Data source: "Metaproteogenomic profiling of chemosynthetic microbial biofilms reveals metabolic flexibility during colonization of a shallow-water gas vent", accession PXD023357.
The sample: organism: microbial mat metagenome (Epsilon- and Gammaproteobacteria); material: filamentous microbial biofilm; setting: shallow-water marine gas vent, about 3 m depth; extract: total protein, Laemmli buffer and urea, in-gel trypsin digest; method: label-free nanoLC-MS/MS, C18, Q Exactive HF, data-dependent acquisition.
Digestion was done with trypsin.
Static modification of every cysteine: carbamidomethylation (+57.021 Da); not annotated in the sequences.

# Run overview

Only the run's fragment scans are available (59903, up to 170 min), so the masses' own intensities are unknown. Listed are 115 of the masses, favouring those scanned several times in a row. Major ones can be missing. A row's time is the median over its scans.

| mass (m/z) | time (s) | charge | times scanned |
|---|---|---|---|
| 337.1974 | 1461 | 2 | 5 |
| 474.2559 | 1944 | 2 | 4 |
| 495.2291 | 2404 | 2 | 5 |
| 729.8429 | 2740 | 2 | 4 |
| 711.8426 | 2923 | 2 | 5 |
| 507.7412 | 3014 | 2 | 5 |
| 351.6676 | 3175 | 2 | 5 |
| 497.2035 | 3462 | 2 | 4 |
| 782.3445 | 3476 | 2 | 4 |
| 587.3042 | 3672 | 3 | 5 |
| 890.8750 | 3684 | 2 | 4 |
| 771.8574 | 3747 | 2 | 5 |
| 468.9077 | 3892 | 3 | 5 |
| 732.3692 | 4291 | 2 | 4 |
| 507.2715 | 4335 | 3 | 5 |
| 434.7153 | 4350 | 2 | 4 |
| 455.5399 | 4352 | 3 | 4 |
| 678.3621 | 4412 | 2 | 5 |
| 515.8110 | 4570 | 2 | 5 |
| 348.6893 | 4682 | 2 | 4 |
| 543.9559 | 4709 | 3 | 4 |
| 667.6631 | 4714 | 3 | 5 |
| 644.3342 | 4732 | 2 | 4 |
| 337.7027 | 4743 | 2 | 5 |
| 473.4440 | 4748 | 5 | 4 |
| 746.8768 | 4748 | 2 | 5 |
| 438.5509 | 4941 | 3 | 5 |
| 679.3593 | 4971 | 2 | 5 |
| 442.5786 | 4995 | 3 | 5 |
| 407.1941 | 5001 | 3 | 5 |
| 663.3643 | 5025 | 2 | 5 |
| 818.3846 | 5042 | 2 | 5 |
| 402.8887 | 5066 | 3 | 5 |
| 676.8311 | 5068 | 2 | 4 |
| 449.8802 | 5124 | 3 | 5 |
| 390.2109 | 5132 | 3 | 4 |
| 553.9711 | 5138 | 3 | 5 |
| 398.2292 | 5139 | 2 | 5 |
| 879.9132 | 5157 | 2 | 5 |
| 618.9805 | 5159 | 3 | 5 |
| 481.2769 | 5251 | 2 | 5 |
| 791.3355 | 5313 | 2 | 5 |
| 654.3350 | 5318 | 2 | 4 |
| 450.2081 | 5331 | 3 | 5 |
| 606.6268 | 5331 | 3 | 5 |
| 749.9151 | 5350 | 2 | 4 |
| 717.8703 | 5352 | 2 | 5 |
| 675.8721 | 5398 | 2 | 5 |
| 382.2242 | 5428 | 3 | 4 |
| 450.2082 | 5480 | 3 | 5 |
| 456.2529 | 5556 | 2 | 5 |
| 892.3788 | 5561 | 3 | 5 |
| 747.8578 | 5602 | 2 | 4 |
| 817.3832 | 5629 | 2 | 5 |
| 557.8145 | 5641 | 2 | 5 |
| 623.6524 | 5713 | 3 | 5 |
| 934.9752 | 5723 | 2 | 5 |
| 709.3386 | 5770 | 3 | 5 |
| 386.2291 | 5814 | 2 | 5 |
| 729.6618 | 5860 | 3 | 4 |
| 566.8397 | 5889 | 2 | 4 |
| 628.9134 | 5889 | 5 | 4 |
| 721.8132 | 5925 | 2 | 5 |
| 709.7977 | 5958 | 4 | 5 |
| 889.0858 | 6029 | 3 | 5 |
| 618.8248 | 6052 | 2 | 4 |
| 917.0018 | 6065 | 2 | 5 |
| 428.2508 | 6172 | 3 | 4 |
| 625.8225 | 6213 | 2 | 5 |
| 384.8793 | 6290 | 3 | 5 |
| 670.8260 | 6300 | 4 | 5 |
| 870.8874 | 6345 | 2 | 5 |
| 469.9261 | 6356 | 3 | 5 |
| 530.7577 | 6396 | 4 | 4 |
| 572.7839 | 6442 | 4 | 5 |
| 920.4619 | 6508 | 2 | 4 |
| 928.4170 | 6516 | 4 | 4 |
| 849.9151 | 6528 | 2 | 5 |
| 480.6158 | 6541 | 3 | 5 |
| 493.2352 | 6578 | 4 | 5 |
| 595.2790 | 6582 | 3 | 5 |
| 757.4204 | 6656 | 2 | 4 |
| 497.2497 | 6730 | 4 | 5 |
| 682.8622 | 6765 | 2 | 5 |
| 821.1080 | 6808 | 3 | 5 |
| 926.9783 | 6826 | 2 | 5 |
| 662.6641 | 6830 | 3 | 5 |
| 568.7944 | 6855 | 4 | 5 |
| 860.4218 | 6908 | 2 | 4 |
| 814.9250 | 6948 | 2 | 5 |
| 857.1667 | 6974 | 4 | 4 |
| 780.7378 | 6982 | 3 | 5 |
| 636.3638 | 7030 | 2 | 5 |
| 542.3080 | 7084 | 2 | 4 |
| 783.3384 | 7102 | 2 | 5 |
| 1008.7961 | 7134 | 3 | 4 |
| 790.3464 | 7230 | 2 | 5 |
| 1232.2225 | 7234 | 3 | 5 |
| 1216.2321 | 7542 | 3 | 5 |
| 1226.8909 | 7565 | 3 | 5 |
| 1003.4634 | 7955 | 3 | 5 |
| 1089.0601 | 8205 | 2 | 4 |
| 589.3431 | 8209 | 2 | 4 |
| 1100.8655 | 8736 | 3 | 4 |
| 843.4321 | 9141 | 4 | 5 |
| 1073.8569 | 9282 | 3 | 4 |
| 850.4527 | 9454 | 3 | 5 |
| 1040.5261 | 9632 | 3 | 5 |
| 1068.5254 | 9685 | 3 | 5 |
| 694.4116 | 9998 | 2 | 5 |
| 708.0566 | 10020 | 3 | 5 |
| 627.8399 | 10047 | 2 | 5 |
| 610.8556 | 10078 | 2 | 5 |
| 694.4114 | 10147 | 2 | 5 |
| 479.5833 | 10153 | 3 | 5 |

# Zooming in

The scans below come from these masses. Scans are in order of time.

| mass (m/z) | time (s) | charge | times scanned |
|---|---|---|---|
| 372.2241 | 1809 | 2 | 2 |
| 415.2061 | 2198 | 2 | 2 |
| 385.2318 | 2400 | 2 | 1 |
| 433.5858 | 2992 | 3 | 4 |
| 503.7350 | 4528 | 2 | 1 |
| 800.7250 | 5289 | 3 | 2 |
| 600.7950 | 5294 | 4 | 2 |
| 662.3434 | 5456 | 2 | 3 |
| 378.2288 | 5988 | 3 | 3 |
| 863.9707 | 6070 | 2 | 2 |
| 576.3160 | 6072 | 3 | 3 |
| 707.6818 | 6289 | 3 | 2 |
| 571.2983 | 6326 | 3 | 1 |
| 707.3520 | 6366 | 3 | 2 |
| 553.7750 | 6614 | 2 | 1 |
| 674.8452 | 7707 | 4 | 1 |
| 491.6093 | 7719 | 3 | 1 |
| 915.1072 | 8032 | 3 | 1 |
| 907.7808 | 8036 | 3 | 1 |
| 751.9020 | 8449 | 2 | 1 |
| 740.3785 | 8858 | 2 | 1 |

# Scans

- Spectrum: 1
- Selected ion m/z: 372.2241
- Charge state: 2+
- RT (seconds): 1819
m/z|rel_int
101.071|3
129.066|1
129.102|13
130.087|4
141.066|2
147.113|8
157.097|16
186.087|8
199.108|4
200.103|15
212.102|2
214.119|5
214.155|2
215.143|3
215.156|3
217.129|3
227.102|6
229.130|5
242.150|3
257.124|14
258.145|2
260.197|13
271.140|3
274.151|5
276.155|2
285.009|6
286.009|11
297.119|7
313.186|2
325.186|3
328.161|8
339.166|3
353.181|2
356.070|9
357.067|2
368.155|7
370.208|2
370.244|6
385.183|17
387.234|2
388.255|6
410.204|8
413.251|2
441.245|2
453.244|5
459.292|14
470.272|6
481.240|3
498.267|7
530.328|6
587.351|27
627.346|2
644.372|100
Peak assignments:
147.113 → y1 +K
260.197 → y2 +I
388.255 → y3 +Q
459.292 → y4 +A
530.328 → y5 +A
587.351 → y6 +G
644.372 → y7 +G
157.097 → b2 +VG
214.119 → b3 +G
130.087 → y1-NH3
370.244 → y3-H2O
627.346 → y7-NH3
129.102 → a2
129.066 → GA internal
186.087 → GGA internal
200.103 → AQ internal
214.155 → QI-CO internal
242.150 → QI internal
257.124 → GGAA internal
271.140 → AAQ internal
313.186 → AQI internal
328.161 → GAAQ internal
101.071 → immonium Q
Candidates, best first:
#1 VGGAAQIK (99%)

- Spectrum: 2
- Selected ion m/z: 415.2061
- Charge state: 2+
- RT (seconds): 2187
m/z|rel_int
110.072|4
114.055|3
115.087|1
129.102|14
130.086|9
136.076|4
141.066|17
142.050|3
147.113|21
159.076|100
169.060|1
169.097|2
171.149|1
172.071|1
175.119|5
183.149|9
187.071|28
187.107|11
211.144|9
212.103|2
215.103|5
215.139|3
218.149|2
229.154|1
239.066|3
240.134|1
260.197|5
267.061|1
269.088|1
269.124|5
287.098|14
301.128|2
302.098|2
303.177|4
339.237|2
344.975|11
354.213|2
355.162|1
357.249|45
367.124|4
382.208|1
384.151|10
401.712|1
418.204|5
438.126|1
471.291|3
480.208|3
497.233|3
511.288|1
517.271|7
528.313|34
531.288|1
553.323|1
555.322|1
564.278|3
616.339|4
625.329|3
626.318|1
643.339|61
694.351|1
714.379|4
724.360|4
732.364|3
Peak assignments:
147.113 → y1 +K
260.197 → y2 +L
357.249 → y3 +P
471.291 → y4 +N
528.313 → y5 +G
643.339 → y6 +D
714.379 → y7 +A
187.071 → b2 +DA
302.098 → b3 +D
129.102 → y1-H2O
130.086 → y1-NH3
339.237 → y3-H2O
511.288 → y5-NH3
625.329 → y6-H2O
626.318 → y6-NH3
169.060 → b2-H2O
159.076 → a2
172.071 → GN internal
183.149 → PL-CO internal
211.144 → PL internal
212.103 → NP internal
269.124 → GNP internal
287.098 → DGN internal
382.208 → GNPL internal
384.151 → DGNP internal
Candidates, best first:
#1 DADGNPLK (99%)

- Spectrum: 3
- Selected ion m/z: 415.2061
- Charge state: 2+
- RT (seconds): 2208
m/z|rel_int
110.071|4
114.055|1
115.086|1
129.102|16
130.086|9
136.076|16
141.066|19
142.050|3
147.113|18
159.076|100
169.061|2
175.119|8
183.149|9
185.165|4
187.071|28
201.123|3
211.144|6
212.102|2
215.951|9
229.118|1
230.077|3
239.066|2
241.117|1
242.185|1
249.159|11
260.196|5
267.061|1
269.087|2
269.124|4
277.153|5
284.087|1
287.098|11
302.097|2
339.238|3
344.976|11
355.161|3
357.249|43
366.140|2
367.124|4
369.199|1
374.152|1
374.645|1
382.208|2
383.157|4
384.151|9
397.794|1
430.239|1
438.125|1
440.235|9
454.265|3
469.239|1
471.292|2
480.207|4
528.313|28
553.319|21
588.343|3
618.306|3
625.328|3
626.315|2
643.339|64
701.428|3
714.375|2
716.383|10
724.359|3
Same precursor as scan 2 and at about the same time. The peaks in common include scan 2's b3, y1, y2, y3, y4, y5, y6 and y7.
Peak assignments:
147.113 → y1 +K
260.196 → y2 +L
357.249 → y3 +P
471.292 → y4 +N
528.313 → y5 +G
643.339 → y6 +D
714.375 → y7 +A
187.071 → b2 +DA
302.097 → b3 +D
129.102 → y1-H2O
130.086 → y1-NH3
242.185 → y2-H2O
339.238 → y3-H2O
454.265 → y4-NH3
625.328 → y6-H2O
626.315 → y6-NH3
169.061 → b2-H2O
284.087 → b3-H2O
159.076 → a2
183.149 → PL-CO internal
211.144 → PL internal
212.102 → NP internal
269.124 → GNP internal
287.098 → DGN internal
382.208 → GNPL internal
384.151 → DGNP internal
Candidates, best first:
#1 DADGNPLK (99%)

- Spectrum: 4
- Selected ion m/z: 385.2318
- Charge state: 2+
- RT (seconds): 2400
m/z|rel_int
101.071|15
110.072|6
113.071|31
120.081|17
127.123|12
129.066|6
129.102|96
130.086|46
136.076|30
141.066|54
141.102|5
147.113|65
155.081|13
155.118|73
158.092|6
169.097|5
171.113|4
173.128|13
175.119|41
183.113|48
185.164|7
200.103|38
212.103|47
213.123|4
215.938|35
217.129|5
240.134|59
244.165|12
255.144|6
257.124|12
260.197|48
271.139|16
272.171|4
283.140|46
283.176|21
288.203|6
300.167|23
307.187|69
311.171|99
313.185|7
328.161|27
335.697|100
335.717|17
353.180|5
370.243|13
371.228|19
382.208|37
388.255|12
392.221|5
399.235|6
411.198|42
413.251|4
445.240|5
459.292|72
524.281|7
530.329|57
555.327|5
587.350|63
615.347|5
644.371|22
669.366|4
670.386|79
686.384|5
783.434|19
Compared with scan 1, this peptide measures about 26.02 Da heavier. The peaks in common include that scan's y1, y2, y3, y4, y5, y6 and y7. Shifted by that mass: that scan's b2 to 183.113, b3 to 240.134.
Peak assignments:
147.113 → y1 +K
260.197 → y2 +I
388.255 → y3 +Q
459.292 → y4 +A
530.329 → y5 +A
587.350 → y6 +G
644.371 → y7 +G
183.113 → b2 +[+26.0157]-VG
240.134 → b3 +G
311.171 → b4 +A
382.208 → b5 +A
129.102 → y1-H2O
130.086 → y1-NH3
370.243 → y3-H2O
371.228 → y3-NH3
155.118 → a2
283.176 → a4
129.066 → GA internal
200.103 → AQ internal
257.124 → GGAA internal
271.139 → AAQ internal
313.185 → AQI internal
328.161 → GAAQ internal
101.071 → immonium Q
Candidates, best first:
#1 [+26.0157]-VGGAAQIK (90%)

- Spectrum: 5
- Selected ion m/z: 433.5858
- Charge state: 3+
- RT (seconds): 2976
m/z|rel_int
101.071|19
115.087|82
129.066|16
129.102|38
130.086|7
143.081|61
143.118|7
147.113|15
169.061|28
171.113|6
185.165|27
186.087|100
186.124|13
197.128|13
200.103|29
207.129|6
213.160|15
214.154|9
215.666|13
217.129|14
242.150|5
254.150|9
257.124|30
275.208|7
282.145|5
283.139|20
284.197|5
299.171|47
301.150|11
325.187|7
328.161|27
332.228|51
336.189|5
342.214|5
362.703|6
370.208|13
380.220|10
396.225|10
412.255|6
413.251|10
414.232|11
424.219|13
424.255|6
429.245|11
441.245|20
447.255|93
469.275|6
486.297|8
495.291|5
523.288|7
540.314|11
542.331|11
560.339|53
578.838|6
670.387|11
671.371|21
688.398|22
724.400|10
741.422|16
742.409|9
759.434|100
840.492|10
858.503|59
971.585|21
Peak assignments:
147.113 → y1 +K
759.434 → y9
380.220 → y9++
858.503 → y10 +V
129.066 → b2 +GA
200.103 → b3 +A
370.208 → b5 +IG
441.245 → b6 +A
540.314 → b7 +V
129.102 → y1-H2O
130.086 → y1-NH3
741.422 → y9-H2O
742.409 → y9-NH3
840.492 → y10-H2O
101.071 → a2
342.214 → a5
413.251 → a6
242.150 → AIG internal
Candidates, best first:
#1 GAAIGAVGGGVLSAAK (90%)

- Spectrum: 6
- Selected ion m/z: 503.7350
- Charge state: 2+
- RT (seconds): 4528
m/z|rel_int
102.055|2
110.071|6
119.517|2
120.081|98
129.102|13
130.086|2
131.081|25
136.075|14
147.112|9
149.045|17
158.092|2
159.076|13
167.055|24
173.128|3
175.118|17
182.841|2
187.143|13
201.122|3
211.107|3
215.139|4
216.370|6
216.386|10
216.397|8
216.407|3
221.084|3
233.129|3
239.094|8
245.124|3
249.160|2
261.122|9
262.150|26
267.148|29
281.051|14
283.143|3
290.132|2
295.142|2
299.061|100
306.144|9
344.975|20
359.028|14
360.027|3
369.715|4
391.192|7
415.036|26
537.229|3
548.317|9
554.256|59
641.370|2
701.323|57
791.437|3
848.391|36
Peak assignments:
175.118 → y1 +R
262.150 → y2 +S
391.192 → y3 +E
554.256 → y4 +Y
701.323 → y5 +F
848.391 → y6 +F
159.076 → b2 +SA
306.144 → b3 +F
158.092 → y1-NH3
245.124 → y2-NH3
537.229 → y4-NH3
131.081 → a2
267.148 → FF-CO internal
295.142 → FF internal
102.055 → immonium E
120.081 → immonium F
136.075 → immonium Y
Candidates, best first:
#1 SAFFYESR (95%)

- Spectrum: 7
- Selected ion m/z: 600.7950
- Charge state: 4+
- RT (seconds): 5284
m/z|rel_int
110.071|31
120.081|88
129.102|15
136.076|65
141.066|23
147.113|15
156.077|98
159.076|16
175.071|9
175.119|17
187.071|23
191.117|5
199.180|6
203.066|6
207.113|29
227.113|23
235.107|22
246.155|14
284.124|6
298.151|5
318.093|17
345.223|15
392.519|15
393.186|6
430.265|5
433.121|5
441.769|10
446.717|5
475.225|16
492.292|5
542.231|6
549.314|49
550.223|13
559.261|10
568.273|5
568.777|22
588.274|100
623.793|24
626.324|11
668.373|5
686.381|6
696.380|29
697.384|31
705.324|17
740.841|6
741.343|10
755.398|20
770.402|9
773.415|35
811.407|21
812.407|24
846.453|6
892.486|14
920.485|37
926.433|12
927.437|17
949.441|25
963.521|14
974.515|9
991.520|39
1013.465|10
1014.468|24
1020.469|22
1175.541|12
Peak assignments:
156.077 → y1 +H
227.113 → y2 +A
298.151 → y3 +A
626.324 → y7
446.717 → y9++ +HE
949.441 → y10 +G
475.225 → y10++
1175.541 → y12 +PE
588.274 → y12++
392.519 → y12+++
623.793 → y13++ +A
705.324 → y14++ +Y
740.841 → y15++ +A
686.381 → b6
773.415 → b7 +S
920.485 → b8 +F
991.520 → b9 +A
191.117 → b3-H2O++
668.373 → b6-H2O
755.398 → b7-H2O
892.486 → a8
963.521 → a9
159.076 → EG-CO internal
175.071 → SS internal
187.071 → EG internal
207.113 → SF-CO internal
235.107 → SF internal
284.124 → PEG internal
550.223 → PEGHE internal
110.071 → immonium H
120.081 → immonium F
136.076 → immonium Y
741.343 → y15++ M+1
Candidates, best first:
#1 LREISSSFAYAPEGHESGLAAAH (99%)

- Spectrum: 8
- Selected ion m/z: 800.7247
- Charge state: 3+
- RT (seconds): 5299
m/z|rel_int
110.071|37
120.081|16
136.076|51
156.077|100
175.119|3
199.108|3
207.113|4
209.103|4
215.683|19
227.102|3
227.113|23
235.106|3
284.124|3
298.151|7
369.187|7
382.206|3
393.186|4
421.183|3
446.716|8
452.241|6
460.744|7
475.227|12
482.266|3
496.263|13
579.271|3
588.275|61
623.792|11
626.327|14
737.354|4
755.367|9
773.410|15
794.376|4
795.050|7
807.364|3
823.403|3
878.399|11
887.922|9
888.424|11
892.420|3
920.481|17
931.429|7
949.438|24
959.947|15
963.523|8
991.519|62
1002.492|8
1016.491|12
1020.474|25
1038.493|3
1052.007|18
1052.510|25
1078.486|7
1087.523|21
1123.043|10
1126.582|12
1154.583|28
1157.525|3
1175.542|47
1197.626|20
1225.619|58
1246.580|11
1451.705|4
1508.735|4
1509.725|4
The same neutral mass as scan 7, in a different charge state and at about the same time. Shared peaks include that scan's y3, y7, y9++, y10, y10++, y12, y12++ and y13++.
Peak assignments:
156.077 → y1 +H
227.113 → y2 +A
298.151 → y3 +A
369.187 → y4 +A
482.266 → y5 +L
626.327 → y7 +SG
755.367 → y8 +E
892.420 → y9 +H
446.716 → y9++
949.438 → y10 +G
475.227 → y10++
1078.486 → y11 +E
1175.542 → y12 +P
588.275 → y12++
1246.580 → y13 +A
623.792 → y13++
773.410 → b7
920.481 → b8 +F
460.744 → b8++
991.519 → b9 +A
496.263 → b9++
1154.583 → b10 +Y
1225.619 → b11 +A
1451.705 → b13 +PE
1508.735 → b14 +G
823.403 → b15++ +H
887.922 → b16++ +E
931.429 → b17++ +S
959.947 → b18++ +G
1016.491 → b19++ +L
1052.007 → b20++ +A
1087.523 → b21++ +A
1123.043 → b22++ +A
209.103 → y2-H2O
737.354 → y8-H2O
1157.525 → y12-H2O
579.271 → y12-H2O++
382.206 → b3-NH3
963.523 → a9
1126.582 → a10
1197.626 → a11
795.050 → prec-NH3+++
199.108 → PE-CO internal
207.113 → SF-CO internal
227.102 → PE internal
235.106 → SF internal
284.124 → PEG internal
421.183 → PEGH internal
110.071 → immonium H
120.081 → immonium F
136.076 → immonium Y
888.424 → b16++ M+1
1052.510 → b20++ M+1
Candidates, best first:
#1 LREISSSFAYAPEGHESGLAAAH (99%)

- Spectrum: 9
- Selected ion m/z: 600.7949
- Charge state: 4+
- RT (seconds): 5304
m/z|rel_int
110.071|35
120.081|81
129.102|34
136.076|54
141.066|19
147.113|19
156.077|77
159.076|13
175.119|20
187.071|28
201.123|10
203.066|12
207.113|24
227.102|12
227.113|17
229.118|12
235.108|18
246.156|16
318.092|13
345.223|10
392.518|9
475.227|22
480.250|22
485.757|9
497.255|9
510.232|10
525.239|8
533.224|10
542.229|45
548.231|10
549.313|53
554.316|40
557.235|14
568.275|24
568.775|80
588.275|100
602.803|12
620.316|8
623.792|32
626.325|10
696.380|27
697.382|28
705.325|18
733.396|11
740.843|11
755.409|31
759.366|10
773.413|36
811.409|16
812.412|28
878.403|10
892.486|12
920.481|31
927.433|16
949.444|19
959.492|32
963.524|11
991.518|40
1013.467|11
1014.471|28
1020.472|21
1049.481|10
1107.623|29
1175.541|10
The same precursor as scan 7 and at about the same time. Recurring here: that scan's y10, y10++, y12, y12++, y12+++, y13++, y14++ and y15++.
Peak assignments:
156.077 → y1 +H
227.113 → y2 +A
626.325 → y7
949.444 → y10 +GHE
475.227 → y10++
1175.541 → y12 +PE
588.275 → y12++
392.518 → y12+++
623.792 → y13++ +A
705.325 → y14++ +Y
740.843 → y15++ +A
773.413 → b7
920.481 → b8 +F
991.518 → b9 +A
755.409 → b7-H2O
892.486 → a8
963.524 → a9
159.076 → EG-CO internal
187.071 → EG internal
201.123 → IS internal
207.113 → SF-CO internal
227.102 → PE internal
235.108 → SF internal
110.071 → immonium H
120.081 → immonium F
136.076 → immonium Y
Candidates, best first:
#1 LREISSSFAYAPEGHESGLAAAH (90%)

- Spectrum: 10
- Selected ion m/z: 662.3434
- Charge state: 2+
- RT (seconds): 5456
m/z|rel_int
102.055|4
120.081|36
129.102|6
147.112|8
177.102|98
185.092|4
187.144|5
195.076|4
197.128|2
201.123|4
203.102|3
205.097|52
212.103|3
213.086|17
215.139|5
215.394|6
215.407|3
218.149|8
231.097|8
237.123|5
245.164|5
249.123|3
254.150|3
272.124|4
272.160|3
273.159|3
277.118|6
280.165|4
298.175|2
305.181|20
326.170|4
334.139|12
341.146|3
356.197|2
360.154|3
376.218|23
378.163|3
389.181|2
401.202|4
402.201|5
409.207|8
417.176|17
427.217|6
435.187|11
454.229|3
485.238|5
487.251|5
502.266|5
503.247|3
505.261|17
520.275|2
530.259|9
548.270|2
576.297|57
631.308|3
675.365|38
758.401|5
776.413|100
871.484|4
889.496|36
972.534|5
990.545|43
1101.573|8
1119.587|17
Peak assignments:
147.112 → y1 +K
218.149 → y2 +A
305.181 → y3 +S
376.218 → y4 +A
505.261 → y5 +E
576.297 → y6 +A
675.365 → y7 +V
776.413 → y8 +T
889.496 → y9 +L
990.545 → y10 +T
1119.587 → y11 +E
205.097 → b2 +GF
334.139 → b3 +E
435.187 → b4 +T
548.270 → b5 +L
129.102 → y1-H2O
201.123 → y2-NH3
487.251 → y5-H2O
758.401 → y8-H2O
871.484 → y9-H2O
972.534 → y10-H2O
1101.573 → y11-H2O
417.176 → b4-H2O
530.259 → b5-H2O
631.308 → b6-H2O
177.102 → a2
520.275 → a5
187.144 → TL-CO internal
197.128 → TL-H2O internal
203.102 → ET-CO internal
213.086 → ET-H2O internal
215.139 → TL internal
231.097 → ET internal
249.123 → FE-CO internal
254.150 → TVA-H2O internal
272.124 → AEA internal
272.160 → TVA internal
277.118 → FE internal
360.154 → FET-H2O internal
378.163 → FET internal
401.202 → TVAE internal
102.055 → immonium E
120.081 → immonium F
Candidates, best first:
#1 GFETLTVAEASAK (99%)

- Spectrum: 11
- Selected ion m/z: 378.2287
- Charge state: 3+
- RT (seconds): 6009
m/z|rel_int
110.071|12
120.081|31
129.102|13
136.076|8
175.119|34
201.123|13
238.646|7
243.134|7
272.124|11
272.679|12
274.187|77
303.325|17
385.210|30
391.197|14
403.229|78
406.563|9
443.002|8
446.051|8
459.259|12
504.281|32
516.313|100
Peak assignments: -
Candidates, best first: no peptide assigned

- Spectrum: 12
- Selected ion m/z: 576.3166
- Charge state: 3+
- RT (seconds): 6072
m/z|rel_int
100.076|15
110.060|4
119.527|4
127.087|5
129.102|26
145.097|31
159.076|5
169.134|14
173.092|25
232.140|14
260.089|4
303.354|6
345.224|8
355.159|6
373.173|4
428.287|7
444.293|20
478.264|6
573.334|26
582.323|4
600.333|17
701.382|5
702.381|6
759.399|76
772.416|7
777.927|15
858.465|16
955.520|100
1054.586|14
Peak assignments:
232.140 → y2 +GR
345.224 → y3 +L
444.293 → y4 +V
573.334 → y5 +E
702.381 → y6 +E
759.399 → y7 +G
858.465 → y8 +V
955.520 → y9 +P
478.264 → y9++
1054.586 → y10 +V
777.927 → y15++
173.092 → b2 +AT
772.416 → b8
145.097 → a2
159.076 → TG internal
260.089 → GDS internal
373.173 → GDSI internal
428.287 → SIKV internal
Candidates, best first:
#1 ATGDSIKVPVGEEVLGR (99%)

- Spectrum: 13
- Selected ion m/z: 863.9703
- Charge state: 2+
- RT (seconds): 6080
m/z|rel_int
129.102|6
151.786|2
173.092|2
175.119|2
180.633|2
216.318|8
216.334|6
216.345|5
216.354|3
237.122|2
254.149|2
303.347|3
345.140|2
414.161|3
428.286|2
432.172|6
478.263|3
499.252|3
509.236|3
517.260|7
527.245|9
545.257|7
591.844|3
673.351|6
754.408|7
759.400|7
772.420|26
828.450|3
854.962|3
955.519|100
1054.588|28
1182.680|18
The same neutral mass as scan 12, at another charge and at about the same time. Recurring here: that scan's b2, b8, y7, y9, y9++ and y10.
Peak assignments:
175.119 → y1 +R
759.400 → y7
955.519 → y9 +PV
478.263 → y9++
1054.588 → y10 +V
1182.680 → y11 +K
591.844 → y11++
828.450 → y16++
173.092 → b2 +AT
345.140 → b4 +GD
432.172 → b5 +S
545.257 → b6 +I
673.351 → b7 +K
772.420 → b8 +V
414.161 → b5-H2O
527.245 → b6-H2O
754.408 → b8-H2O
517.260 → a6
854.962 → prec-H2O++
254.149 → PVG internal
428.286 → SIKV internal
Candidates, best first:
#1 ATGDSIKVPVGEEVLGR (99%)

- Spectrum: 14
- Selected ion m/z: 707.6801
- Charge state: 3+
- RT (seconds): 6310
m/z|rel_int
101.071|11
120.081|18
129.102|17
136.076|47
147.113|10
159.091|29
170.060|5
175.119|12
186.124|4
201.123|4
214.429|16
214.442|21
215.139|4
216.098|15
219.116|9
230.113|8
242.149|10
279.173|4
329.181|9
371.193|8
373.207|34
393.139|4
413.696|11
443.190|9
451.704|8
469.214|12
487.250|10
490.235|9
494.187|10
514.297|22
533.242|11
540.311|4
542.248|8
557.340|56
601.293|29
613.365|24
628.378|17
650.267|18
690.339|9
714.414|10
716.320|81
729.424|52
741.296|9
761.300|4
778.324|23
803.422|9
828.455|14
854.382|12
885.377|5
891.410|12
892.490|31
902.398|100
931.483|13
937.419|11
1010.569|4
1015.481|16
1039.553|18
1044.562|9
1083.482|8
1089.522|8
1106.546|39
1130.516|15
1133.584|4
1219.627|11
Peak assignments:
147.113 → y1 +K
373.207 → y3 +PE
487.250 → y4 +N
601.293 → y5 +N
716.320 → y6 +N[+0.9840]
902.398 → y7 +W
451.704 → y7++
1015.481 → y8 +I
1130.516 → y9 +D
186.124 → b2 +GK
514.297 → b6
613.365 → b7 +V
714.414 → b8 +T
828.455 → b9 +N
1106.546 → b11 +YD
1219.627 → b12 +I
129.102 → y1-H2O
885.377 → y7-NH3
443.190 → y7-NH3++
1089.522 → b11-NH3
201.123 → VT internal
216.098 → TN internal
329.181 → GSAL internal
393.139 → NYD internal
494.187 → TNYD internal
136.076 → immonium Y
159.091 → immonium W
Candidates, best first:
#1 GKGSALVTNYDIWN[+0.9840]NNPEK (90%)
#2 GKGSALVTNYDIWNN[+0.9840]NPEK (10%)

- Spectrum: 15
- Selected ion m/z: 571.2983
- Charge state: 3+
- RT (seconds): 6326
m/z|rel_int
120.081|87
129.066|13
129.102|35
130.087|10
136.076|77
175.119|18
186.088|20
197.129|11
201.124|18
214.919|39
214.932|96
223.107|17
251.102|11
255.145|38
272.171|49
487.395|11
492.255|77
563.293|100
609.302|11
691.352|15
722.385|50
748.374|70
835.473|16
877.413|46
Peak assignments:
175.119 → y1 +R
272.171 → y2 +P
492.255 → y4 +GY
563.293 → y5 +A
691.352 → y6 +Q
748.374 → y7 +G
877.413 → y8 +E
609.302 → b5
722.385 → b6 +I
835.473 → b7 +L
255.145 → y2-NH3
223.107 → b4-NH3++
129.066 → AG internal
186.088 → GQ internal
120.081 → immonium F
136.076 → immonium Y
Candidates, best first:
#1 FAKDFILEGQAGYPR (99%)

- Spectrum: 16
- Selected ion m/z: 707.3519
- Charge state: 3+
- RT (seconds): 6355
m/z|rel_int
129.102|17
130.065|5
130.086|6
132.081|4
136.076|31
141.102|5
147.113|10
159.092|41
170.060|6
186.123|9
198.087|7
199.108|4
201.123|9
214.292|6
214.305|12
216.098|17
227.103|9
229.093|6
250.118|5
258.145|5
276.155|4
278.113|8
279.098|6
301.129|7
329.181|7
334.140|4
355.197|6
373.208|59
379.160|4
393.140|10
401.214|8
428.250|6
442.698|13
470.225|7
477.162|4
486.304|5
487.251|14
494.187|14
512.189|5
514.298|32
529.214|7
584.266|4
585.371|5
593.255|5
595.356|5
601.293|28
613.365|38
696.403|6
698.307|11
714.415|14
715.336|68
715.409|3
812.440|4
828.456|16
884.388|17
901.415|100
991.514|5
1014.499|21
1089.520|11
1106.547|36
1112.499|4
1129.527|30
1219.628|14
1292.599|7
Against scan 14, this peptide measures about 0.98 Da lighter. The peaks in common include that scan's b8, b9, b11, b12, y1, y3, y4 and y5. Moved by the same mass: that scan's y6 to 715.336, y7 to 901.415, y8 to 1014.499, y9 to 1129.527.
Peak assignments:
147.113 → y1 +K
276.155 → y2 +E
373.208 → y3 +P
487.251 → y4 +N
601.293 → y5 +N
715.336 → y6 +N
901.415 → y7 +W
1014.499 → y8 +I
1129.527 → y9 +D
1292.599 → y10 +Y
186.123 → b2 +GK
401.214 → b5 +GSA
514.298 → b6 +L
613.365 → b7 +V
714.415 → b8 +T
828.456 → b9 +N
991.514 → b10 +Y
1106.547 → b11 +D
1219.628 → b12 +I
129.102 → y1-H2O
130.086 → y1-NH3
258.145 → y2-H2O
355.197 → y3-H2O
470.225 → y4-NH3
584.266 → y5-NH3
698.307 → y6-NH3
884.388 → y7-NH3
442.698 → y7-NH3++
1112.499 → y9-NH3
595.356 → b7-H2O
696.403 → b8-H2O
1089.520 → b11-NH3
486.304 → a6
585.371 → a7
198.087 → TN-H2O internal
199.108 → PE-CO internal
201.123 → VT internal
216.098 → TN internal
227.103 → PE internal
229.093 → NN internal
250.118 → NY-CO internal
278.113 → NY internal
279.098 → YD internal
301.129 → WN internal
329.181 → GSAL internal
379.160 → TNY internal
393.140 → NYD internal
428.250 → LVTN internal
494.187 → TNYD internal
529.214 → WNNN internal
136.076 → immonium Y
159.092 → immonium W
Candidates, best first:
#1 GKGSALVTNYDIWNNNPEK (99%)

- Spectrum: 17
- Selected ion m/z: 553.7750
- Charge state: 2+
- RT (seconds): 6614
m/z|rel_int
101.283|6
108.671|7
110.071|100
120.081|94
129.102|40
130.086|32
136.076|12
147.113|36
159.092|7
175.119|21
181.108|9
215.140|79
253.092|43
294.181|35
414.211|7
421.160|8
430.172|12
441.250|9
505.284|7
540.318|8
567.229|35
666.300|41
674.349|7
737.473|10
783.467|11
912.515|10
Peak assignments:
147.113 → y1 +K
294.181 → y2 +F
441.250 → y3 +F
540.318 → y4 +V
253.092 → b2 +HD
567.229 → b4 +WQ
666.300 → b5 +V
129.102 → y1-H2O
130.086 → y1-NH3
421.160 → b3-H2O
414.211 → WQV internal
430.172 → DWQ internal
110.071 → immonium H
120.081 → immonium F
159.092 → immonium W
Candidates, best first:
#1 HDWQVFFK (99%)

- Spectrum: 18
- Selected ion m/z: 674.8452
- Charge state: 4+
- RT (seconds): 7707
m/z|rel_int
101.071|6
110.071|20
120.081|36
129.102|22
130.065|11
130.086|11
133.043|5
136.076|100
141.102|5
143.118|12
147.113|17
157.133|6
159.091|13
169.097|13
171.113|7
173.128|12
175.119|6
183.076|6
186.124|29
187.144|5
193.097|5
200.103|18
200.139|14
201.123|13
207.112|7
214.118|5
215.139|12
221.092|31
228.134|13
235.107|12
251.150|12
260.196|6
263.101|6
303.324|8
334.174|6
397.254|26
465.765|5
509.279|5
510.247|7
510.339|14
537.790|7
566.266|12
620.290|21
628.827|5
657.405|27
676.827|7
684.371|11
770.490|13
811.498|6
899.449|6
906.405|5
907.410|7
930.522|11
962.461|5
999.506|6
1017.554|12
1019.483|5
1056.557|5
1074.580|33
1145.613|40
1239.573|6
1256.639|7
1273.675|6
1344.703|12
Peak assignments:
147.113 → y1 +K
260.196 → y2 +I
397.254 → y3 +H
510.339 → y4 +I
657.405 → y5 +F
770.490 → y6 +I
930.522 → y7 +C
465.765 → y7++
1017.554 → y8 +S
509.279 → y8++
1074.580 → y9 +G
537.790 → y9++
1145.613 → y10 +A
1273.675 → y11 +Q
1344.703 → y12 +A
221.092 → b2 +YG
334.174 → b3 +I
1239.573 → b11
620.290 → b11++
676.827 → b12++ +I
129.102 → y1-H2O
130.086 → y1-NH3
1056.557 → y9-H2O
1256.639 → y11-NH3
628.827 → y11-NH3++
193.097 → a2
143.118 → GI-CO internal
171.113 → GI internal
173.128 → TV-CO internal
186.124 → VN-CO internal
187.144 → IT-CO internal
200.103 → AQ internal
201.123 → TV internal
214.118 → VN internal
215.139 → IT internal
251.150 → IH internal
101.071 → immonium Q
110.071 → immonium H
120.081 → immonium F
133.043 → immonium C(cam)
136.076 → immonium Y
Candidates, best first:
#1 YGITVNHN[+0.9840]PNQIAQAGSCIFIHIK (30%)
#2 YGITVN[+0.9840]HNPNQIAQAGSCIFIHIK (30%)
#3 YGITVNHNPN[+0.9840]QIAQAGSCIFIHIK (25%)
#4 YGITVNHNPNQ[+0.9840]IAQAGSCIFIHIK (5%)

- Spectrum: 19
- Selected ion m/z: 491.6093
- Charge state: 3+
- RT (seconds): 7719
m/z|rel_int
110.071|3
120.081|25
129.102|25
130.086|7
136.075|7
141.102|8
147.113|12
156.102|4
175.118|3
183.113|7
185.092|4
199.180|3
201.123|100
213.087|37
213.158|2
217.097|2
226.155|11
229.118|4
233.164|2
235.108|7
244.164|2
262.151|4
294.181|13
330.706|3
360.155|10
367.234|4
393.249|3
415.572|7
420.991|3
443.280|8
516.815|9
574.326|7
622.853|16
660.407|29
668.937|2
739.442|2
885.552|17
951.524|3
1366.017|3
Peak assignments:
147.113 → y1 +K
294.181 → y2 +F
393.249 → y3 +V
660.407 → y6 +PGI
330.706 → y6++
885.552 → y8 +PK
443.280 → y8++
516.815 → y9++ +F
574.326 → y10++ +D
622.853 → y11++ +P
415.572 → y11+++
229.118 → b2 +DI
129.102 → y1-H2O
130.086 → y1-NH3
201.123 → a2
185.092 → PD-CO internal
213.087 → PD internal
213.158 → IV internal
226.155 → PK internal
360.155 → PDF internal
367.234 → PGIV internal
120.081 → immonium F
Candidates, best first:
#1 DIPDFPKPGIVFK (99%)

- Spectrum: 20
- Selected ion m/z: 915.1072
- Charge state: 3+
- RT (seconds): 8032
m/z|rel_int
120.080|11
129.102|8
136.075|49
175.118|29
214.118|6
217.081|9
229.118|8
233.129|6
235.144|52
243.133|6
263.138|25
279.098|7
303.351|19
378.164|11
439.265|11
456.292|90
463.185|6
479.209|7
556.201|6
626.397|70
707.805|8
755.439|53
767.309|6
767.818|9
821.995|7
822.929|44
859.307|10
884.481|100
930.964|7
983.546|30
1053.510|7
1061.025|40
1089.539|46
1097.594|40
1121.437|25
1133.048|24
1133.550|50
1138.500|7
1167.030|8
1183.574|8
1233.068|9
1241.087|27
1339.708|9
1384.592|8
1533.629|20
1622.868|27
Peak assignments:
175.118 → y1 +R
456.292 → y4 +PAI
626.397 → y6 +GI
755.439 → y7 +E
1622.868 → y15
930.964 → y17++ +TD[+21.9819]
1061.025 → y19++ +PY
1089.539 → y20++ +G
1133.048 → y21++ +S
1183.574 → y22++ +T
1241.087 → y23++ +D
263.138 → b2 +VY
378.164 → b3 +D
479.209 → b4 +T
1121.437 → b10
439.265 → y4-NH3
235.144 → a2
214.118 → NV internal
217.081 → DT internal
229.118 → VE internal
243.133 → EI internal
279.098 → YD internal
136.075 → immonium Y
1133.550 → y21++ M+1
Candidates, best first:
#1 VYDTSGPYTDPTVEINVDEGIPAIR plus a sodium ion in place of a proton (+21.982 Da), site not determined (40%)
#2 other (60%)

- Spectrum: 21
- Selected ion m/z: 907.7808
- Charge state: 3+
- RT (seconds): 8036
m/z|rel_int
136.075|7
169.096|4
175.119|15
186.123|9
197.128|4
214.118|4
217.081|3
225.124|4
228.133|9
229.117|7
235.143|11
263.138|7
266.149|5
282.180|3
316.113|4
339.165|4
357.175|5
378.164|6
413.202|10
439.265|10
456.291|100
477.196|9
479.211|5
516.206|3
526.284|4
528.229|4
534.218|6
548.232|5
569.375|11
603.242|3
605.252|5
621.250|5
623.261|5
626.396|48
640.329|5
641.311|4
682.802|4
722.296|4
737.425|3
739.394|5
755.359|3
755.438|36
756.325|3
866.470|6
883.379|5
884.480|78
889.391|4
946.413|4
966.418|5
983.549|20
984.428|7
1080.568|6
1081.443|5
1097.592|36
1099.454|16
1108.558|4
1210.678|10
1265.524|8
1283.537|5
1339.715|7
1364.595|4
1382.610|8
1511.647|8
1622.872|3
Peak assignments:
175.119 → y1 +R
456.291 → y4 +PAI
569.375 → y5 +I
626.396 → y6 +G
755.438 → y7 +E
1622.872 → y15
263.138 → b2 +VY
378.164 → b3 +D
479.211 → b4 +T
623.261 → b6 +SG
883.379 → b8 +PY
984.428 → b9 +T
1099.454 → b10 +D
439.265 → y4-NH3
737.425 → y7-H2O
548.232 → b5-H2O
605.252 → b6-H2O
966.418 → b9-H2O
1081.443 → b10-H2O
235.143 → a2
169.096 → PA internal
186.123 → NV-CO internal
214.118 → NV internal
217.081 → DT internal
228.133 → IN internal
229.117 → VE internal
282.180 → IPA internal
339.165 → EIN-H2O internal
357.175 → EIN internal
413.202 → DPTV internal
477.196 → PYTD internal
136.075 → immonium Y
Candidates, best first:
#1 VYDTSGPYTDPTVEINVDEGIPAIR (99%)

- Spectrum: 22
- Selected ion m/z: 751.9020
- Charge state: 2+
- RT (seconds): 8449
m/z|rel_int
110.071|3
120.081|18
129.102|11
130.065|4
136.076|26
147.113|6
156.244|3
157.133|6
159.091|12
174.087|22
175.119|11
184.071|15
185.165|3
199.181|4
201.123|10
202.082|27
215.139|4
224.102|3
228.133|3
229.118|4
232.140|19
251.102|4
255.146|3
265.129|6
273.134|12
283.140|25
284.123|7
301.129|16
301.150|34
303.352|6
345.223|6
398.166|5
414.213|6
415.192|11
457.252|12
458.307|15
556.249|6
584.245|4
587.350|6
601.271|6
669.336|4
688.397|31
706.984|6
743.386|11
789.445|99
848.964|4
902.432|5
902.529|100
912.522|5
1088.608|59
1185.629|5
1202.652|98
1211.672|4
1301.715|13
Peak assignments:
175.119 → y1 +R
232.140 → y2 +G
345.223 → y3 +L
458.307 → y4 +L
587.350 → y5 +E
688.397 → y6 +T
789.445 → y7 +T
902.529 → y8 +L
1088.608 → y9 +W
1202.652 → y10 +N
1301.715 → y11 +V
202.082 → b2 +NS
301.150 → b3 +V
415.192 → b4 +N
601.271 → b5 +W
1185.629 → y10-NH3
184.071 → b2-H2O
283.140 → b3-H2O
284.123 → b3-NH3
398.166 → b4-NH3
584.245 → b5-NH3
174.087 → a2
743.386 → prec-NH3++
215.139 → LT internal
273.134 → NW-CO internal
301.129 → NW internal
414.213 → NWL internal
159.091 → immonium W
Candidates, best first:
#1 NSVNWLTTELLGR (99%)

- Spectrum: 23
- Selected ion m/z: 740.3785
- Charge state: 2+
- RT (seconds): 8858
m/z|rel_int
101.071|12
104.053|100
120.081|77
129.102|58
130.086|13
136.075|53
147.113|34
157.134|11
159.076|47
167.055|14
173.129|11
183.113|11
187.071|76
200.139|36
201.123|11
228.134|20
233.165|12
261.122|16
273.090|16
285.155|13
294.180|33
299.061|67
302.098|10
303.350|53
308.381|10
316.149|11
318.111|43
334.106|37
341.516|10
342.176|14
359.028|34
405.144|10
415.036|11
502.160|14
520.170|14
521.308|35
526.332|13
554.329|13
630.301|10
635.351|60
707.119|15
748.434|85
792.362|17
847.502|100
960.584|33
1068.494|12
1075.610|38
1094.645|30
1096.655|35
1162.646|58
Peak assignments:
147.113 → y1 +K
294.180 → y2 +F
521.308 → y4 +NL
635.351 → y5 +N
748.434 → y6 +L
847.502 → y7 +V
960.584 → y8 +I
1075.610 → y9 +D
1162.646 → y10 +S
187.071 → b2 +DA
318.111 → b3 +M
405.144 → b4 +S
520.170 → b5 +D
129.102 → y1-H2O
130.086 → y1-NH3
502.160 → b5-H2O
159.076 → a2
200.139 → LN-CO internal
228.134 → LN internal
316.149 → SDI internal
334.106 → MSD internal
342.176 → LNN internal
104.053 → immonium M
120.081 → immonium F
Candidates, best first:
#1 DAMSDIVLNNLFK (99%)

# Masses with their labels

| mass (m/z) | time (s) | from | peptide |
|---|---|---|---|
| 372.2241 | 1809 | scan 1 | VGGAAQIK |
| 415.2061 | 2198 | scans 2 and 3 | DADGNPLK |
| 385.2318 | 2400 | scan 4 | [+26.0157]-VGGAAQIK |
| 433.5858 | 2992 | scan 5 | GAAIGAVGGGVLSAAK |
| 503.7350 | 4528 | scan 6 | SAFFYESR |
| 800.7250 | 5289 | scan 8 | LREISSSFAYAPEGHESGLAAAH |
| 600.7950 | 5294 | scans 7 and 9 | LREISSSFAYAPEGHESGLAAAH |
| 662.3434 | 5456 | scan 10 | GFETLTVAEASAK |
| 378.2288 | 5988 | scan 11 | unlabelled |
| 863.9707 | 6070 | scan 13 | ATGDSIKVPVGEEVLGR |
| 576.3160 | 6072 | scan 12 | ATGDSIKVPVGEEVLGR |
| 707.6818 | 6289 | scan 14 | GKGSALVTNYDIWN[+0.9840]NNPEK (site uncertain) |
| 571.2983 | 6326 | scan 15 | FAKDFILEGQAGYPR |
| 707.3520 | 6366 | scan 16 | GKGSALVTNYDIWNNNPEK |
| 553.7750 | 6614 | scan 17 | HDWQVFFK |
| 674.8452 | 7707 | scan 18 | YGITVNHN[+0.9840]PNQIAQAGSCIFIHIK (uncertain) |
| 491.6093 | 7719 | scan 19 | DIPDFPKPGIVFK |
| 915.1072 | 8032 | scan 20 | VYDTSGPYTDPTVEINVDEGIPAIR with a sodium ion in place of a proton (+21.982 Da) (unlocalised) (only a guess) |
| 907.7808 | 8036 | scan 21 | VYDTSGPYTDPTVEINVDEGIPAIR |
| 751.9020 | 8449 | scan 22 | NSVNWLTTELLGR |
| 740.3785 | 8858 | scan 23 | DAMSDIVLNNLFK |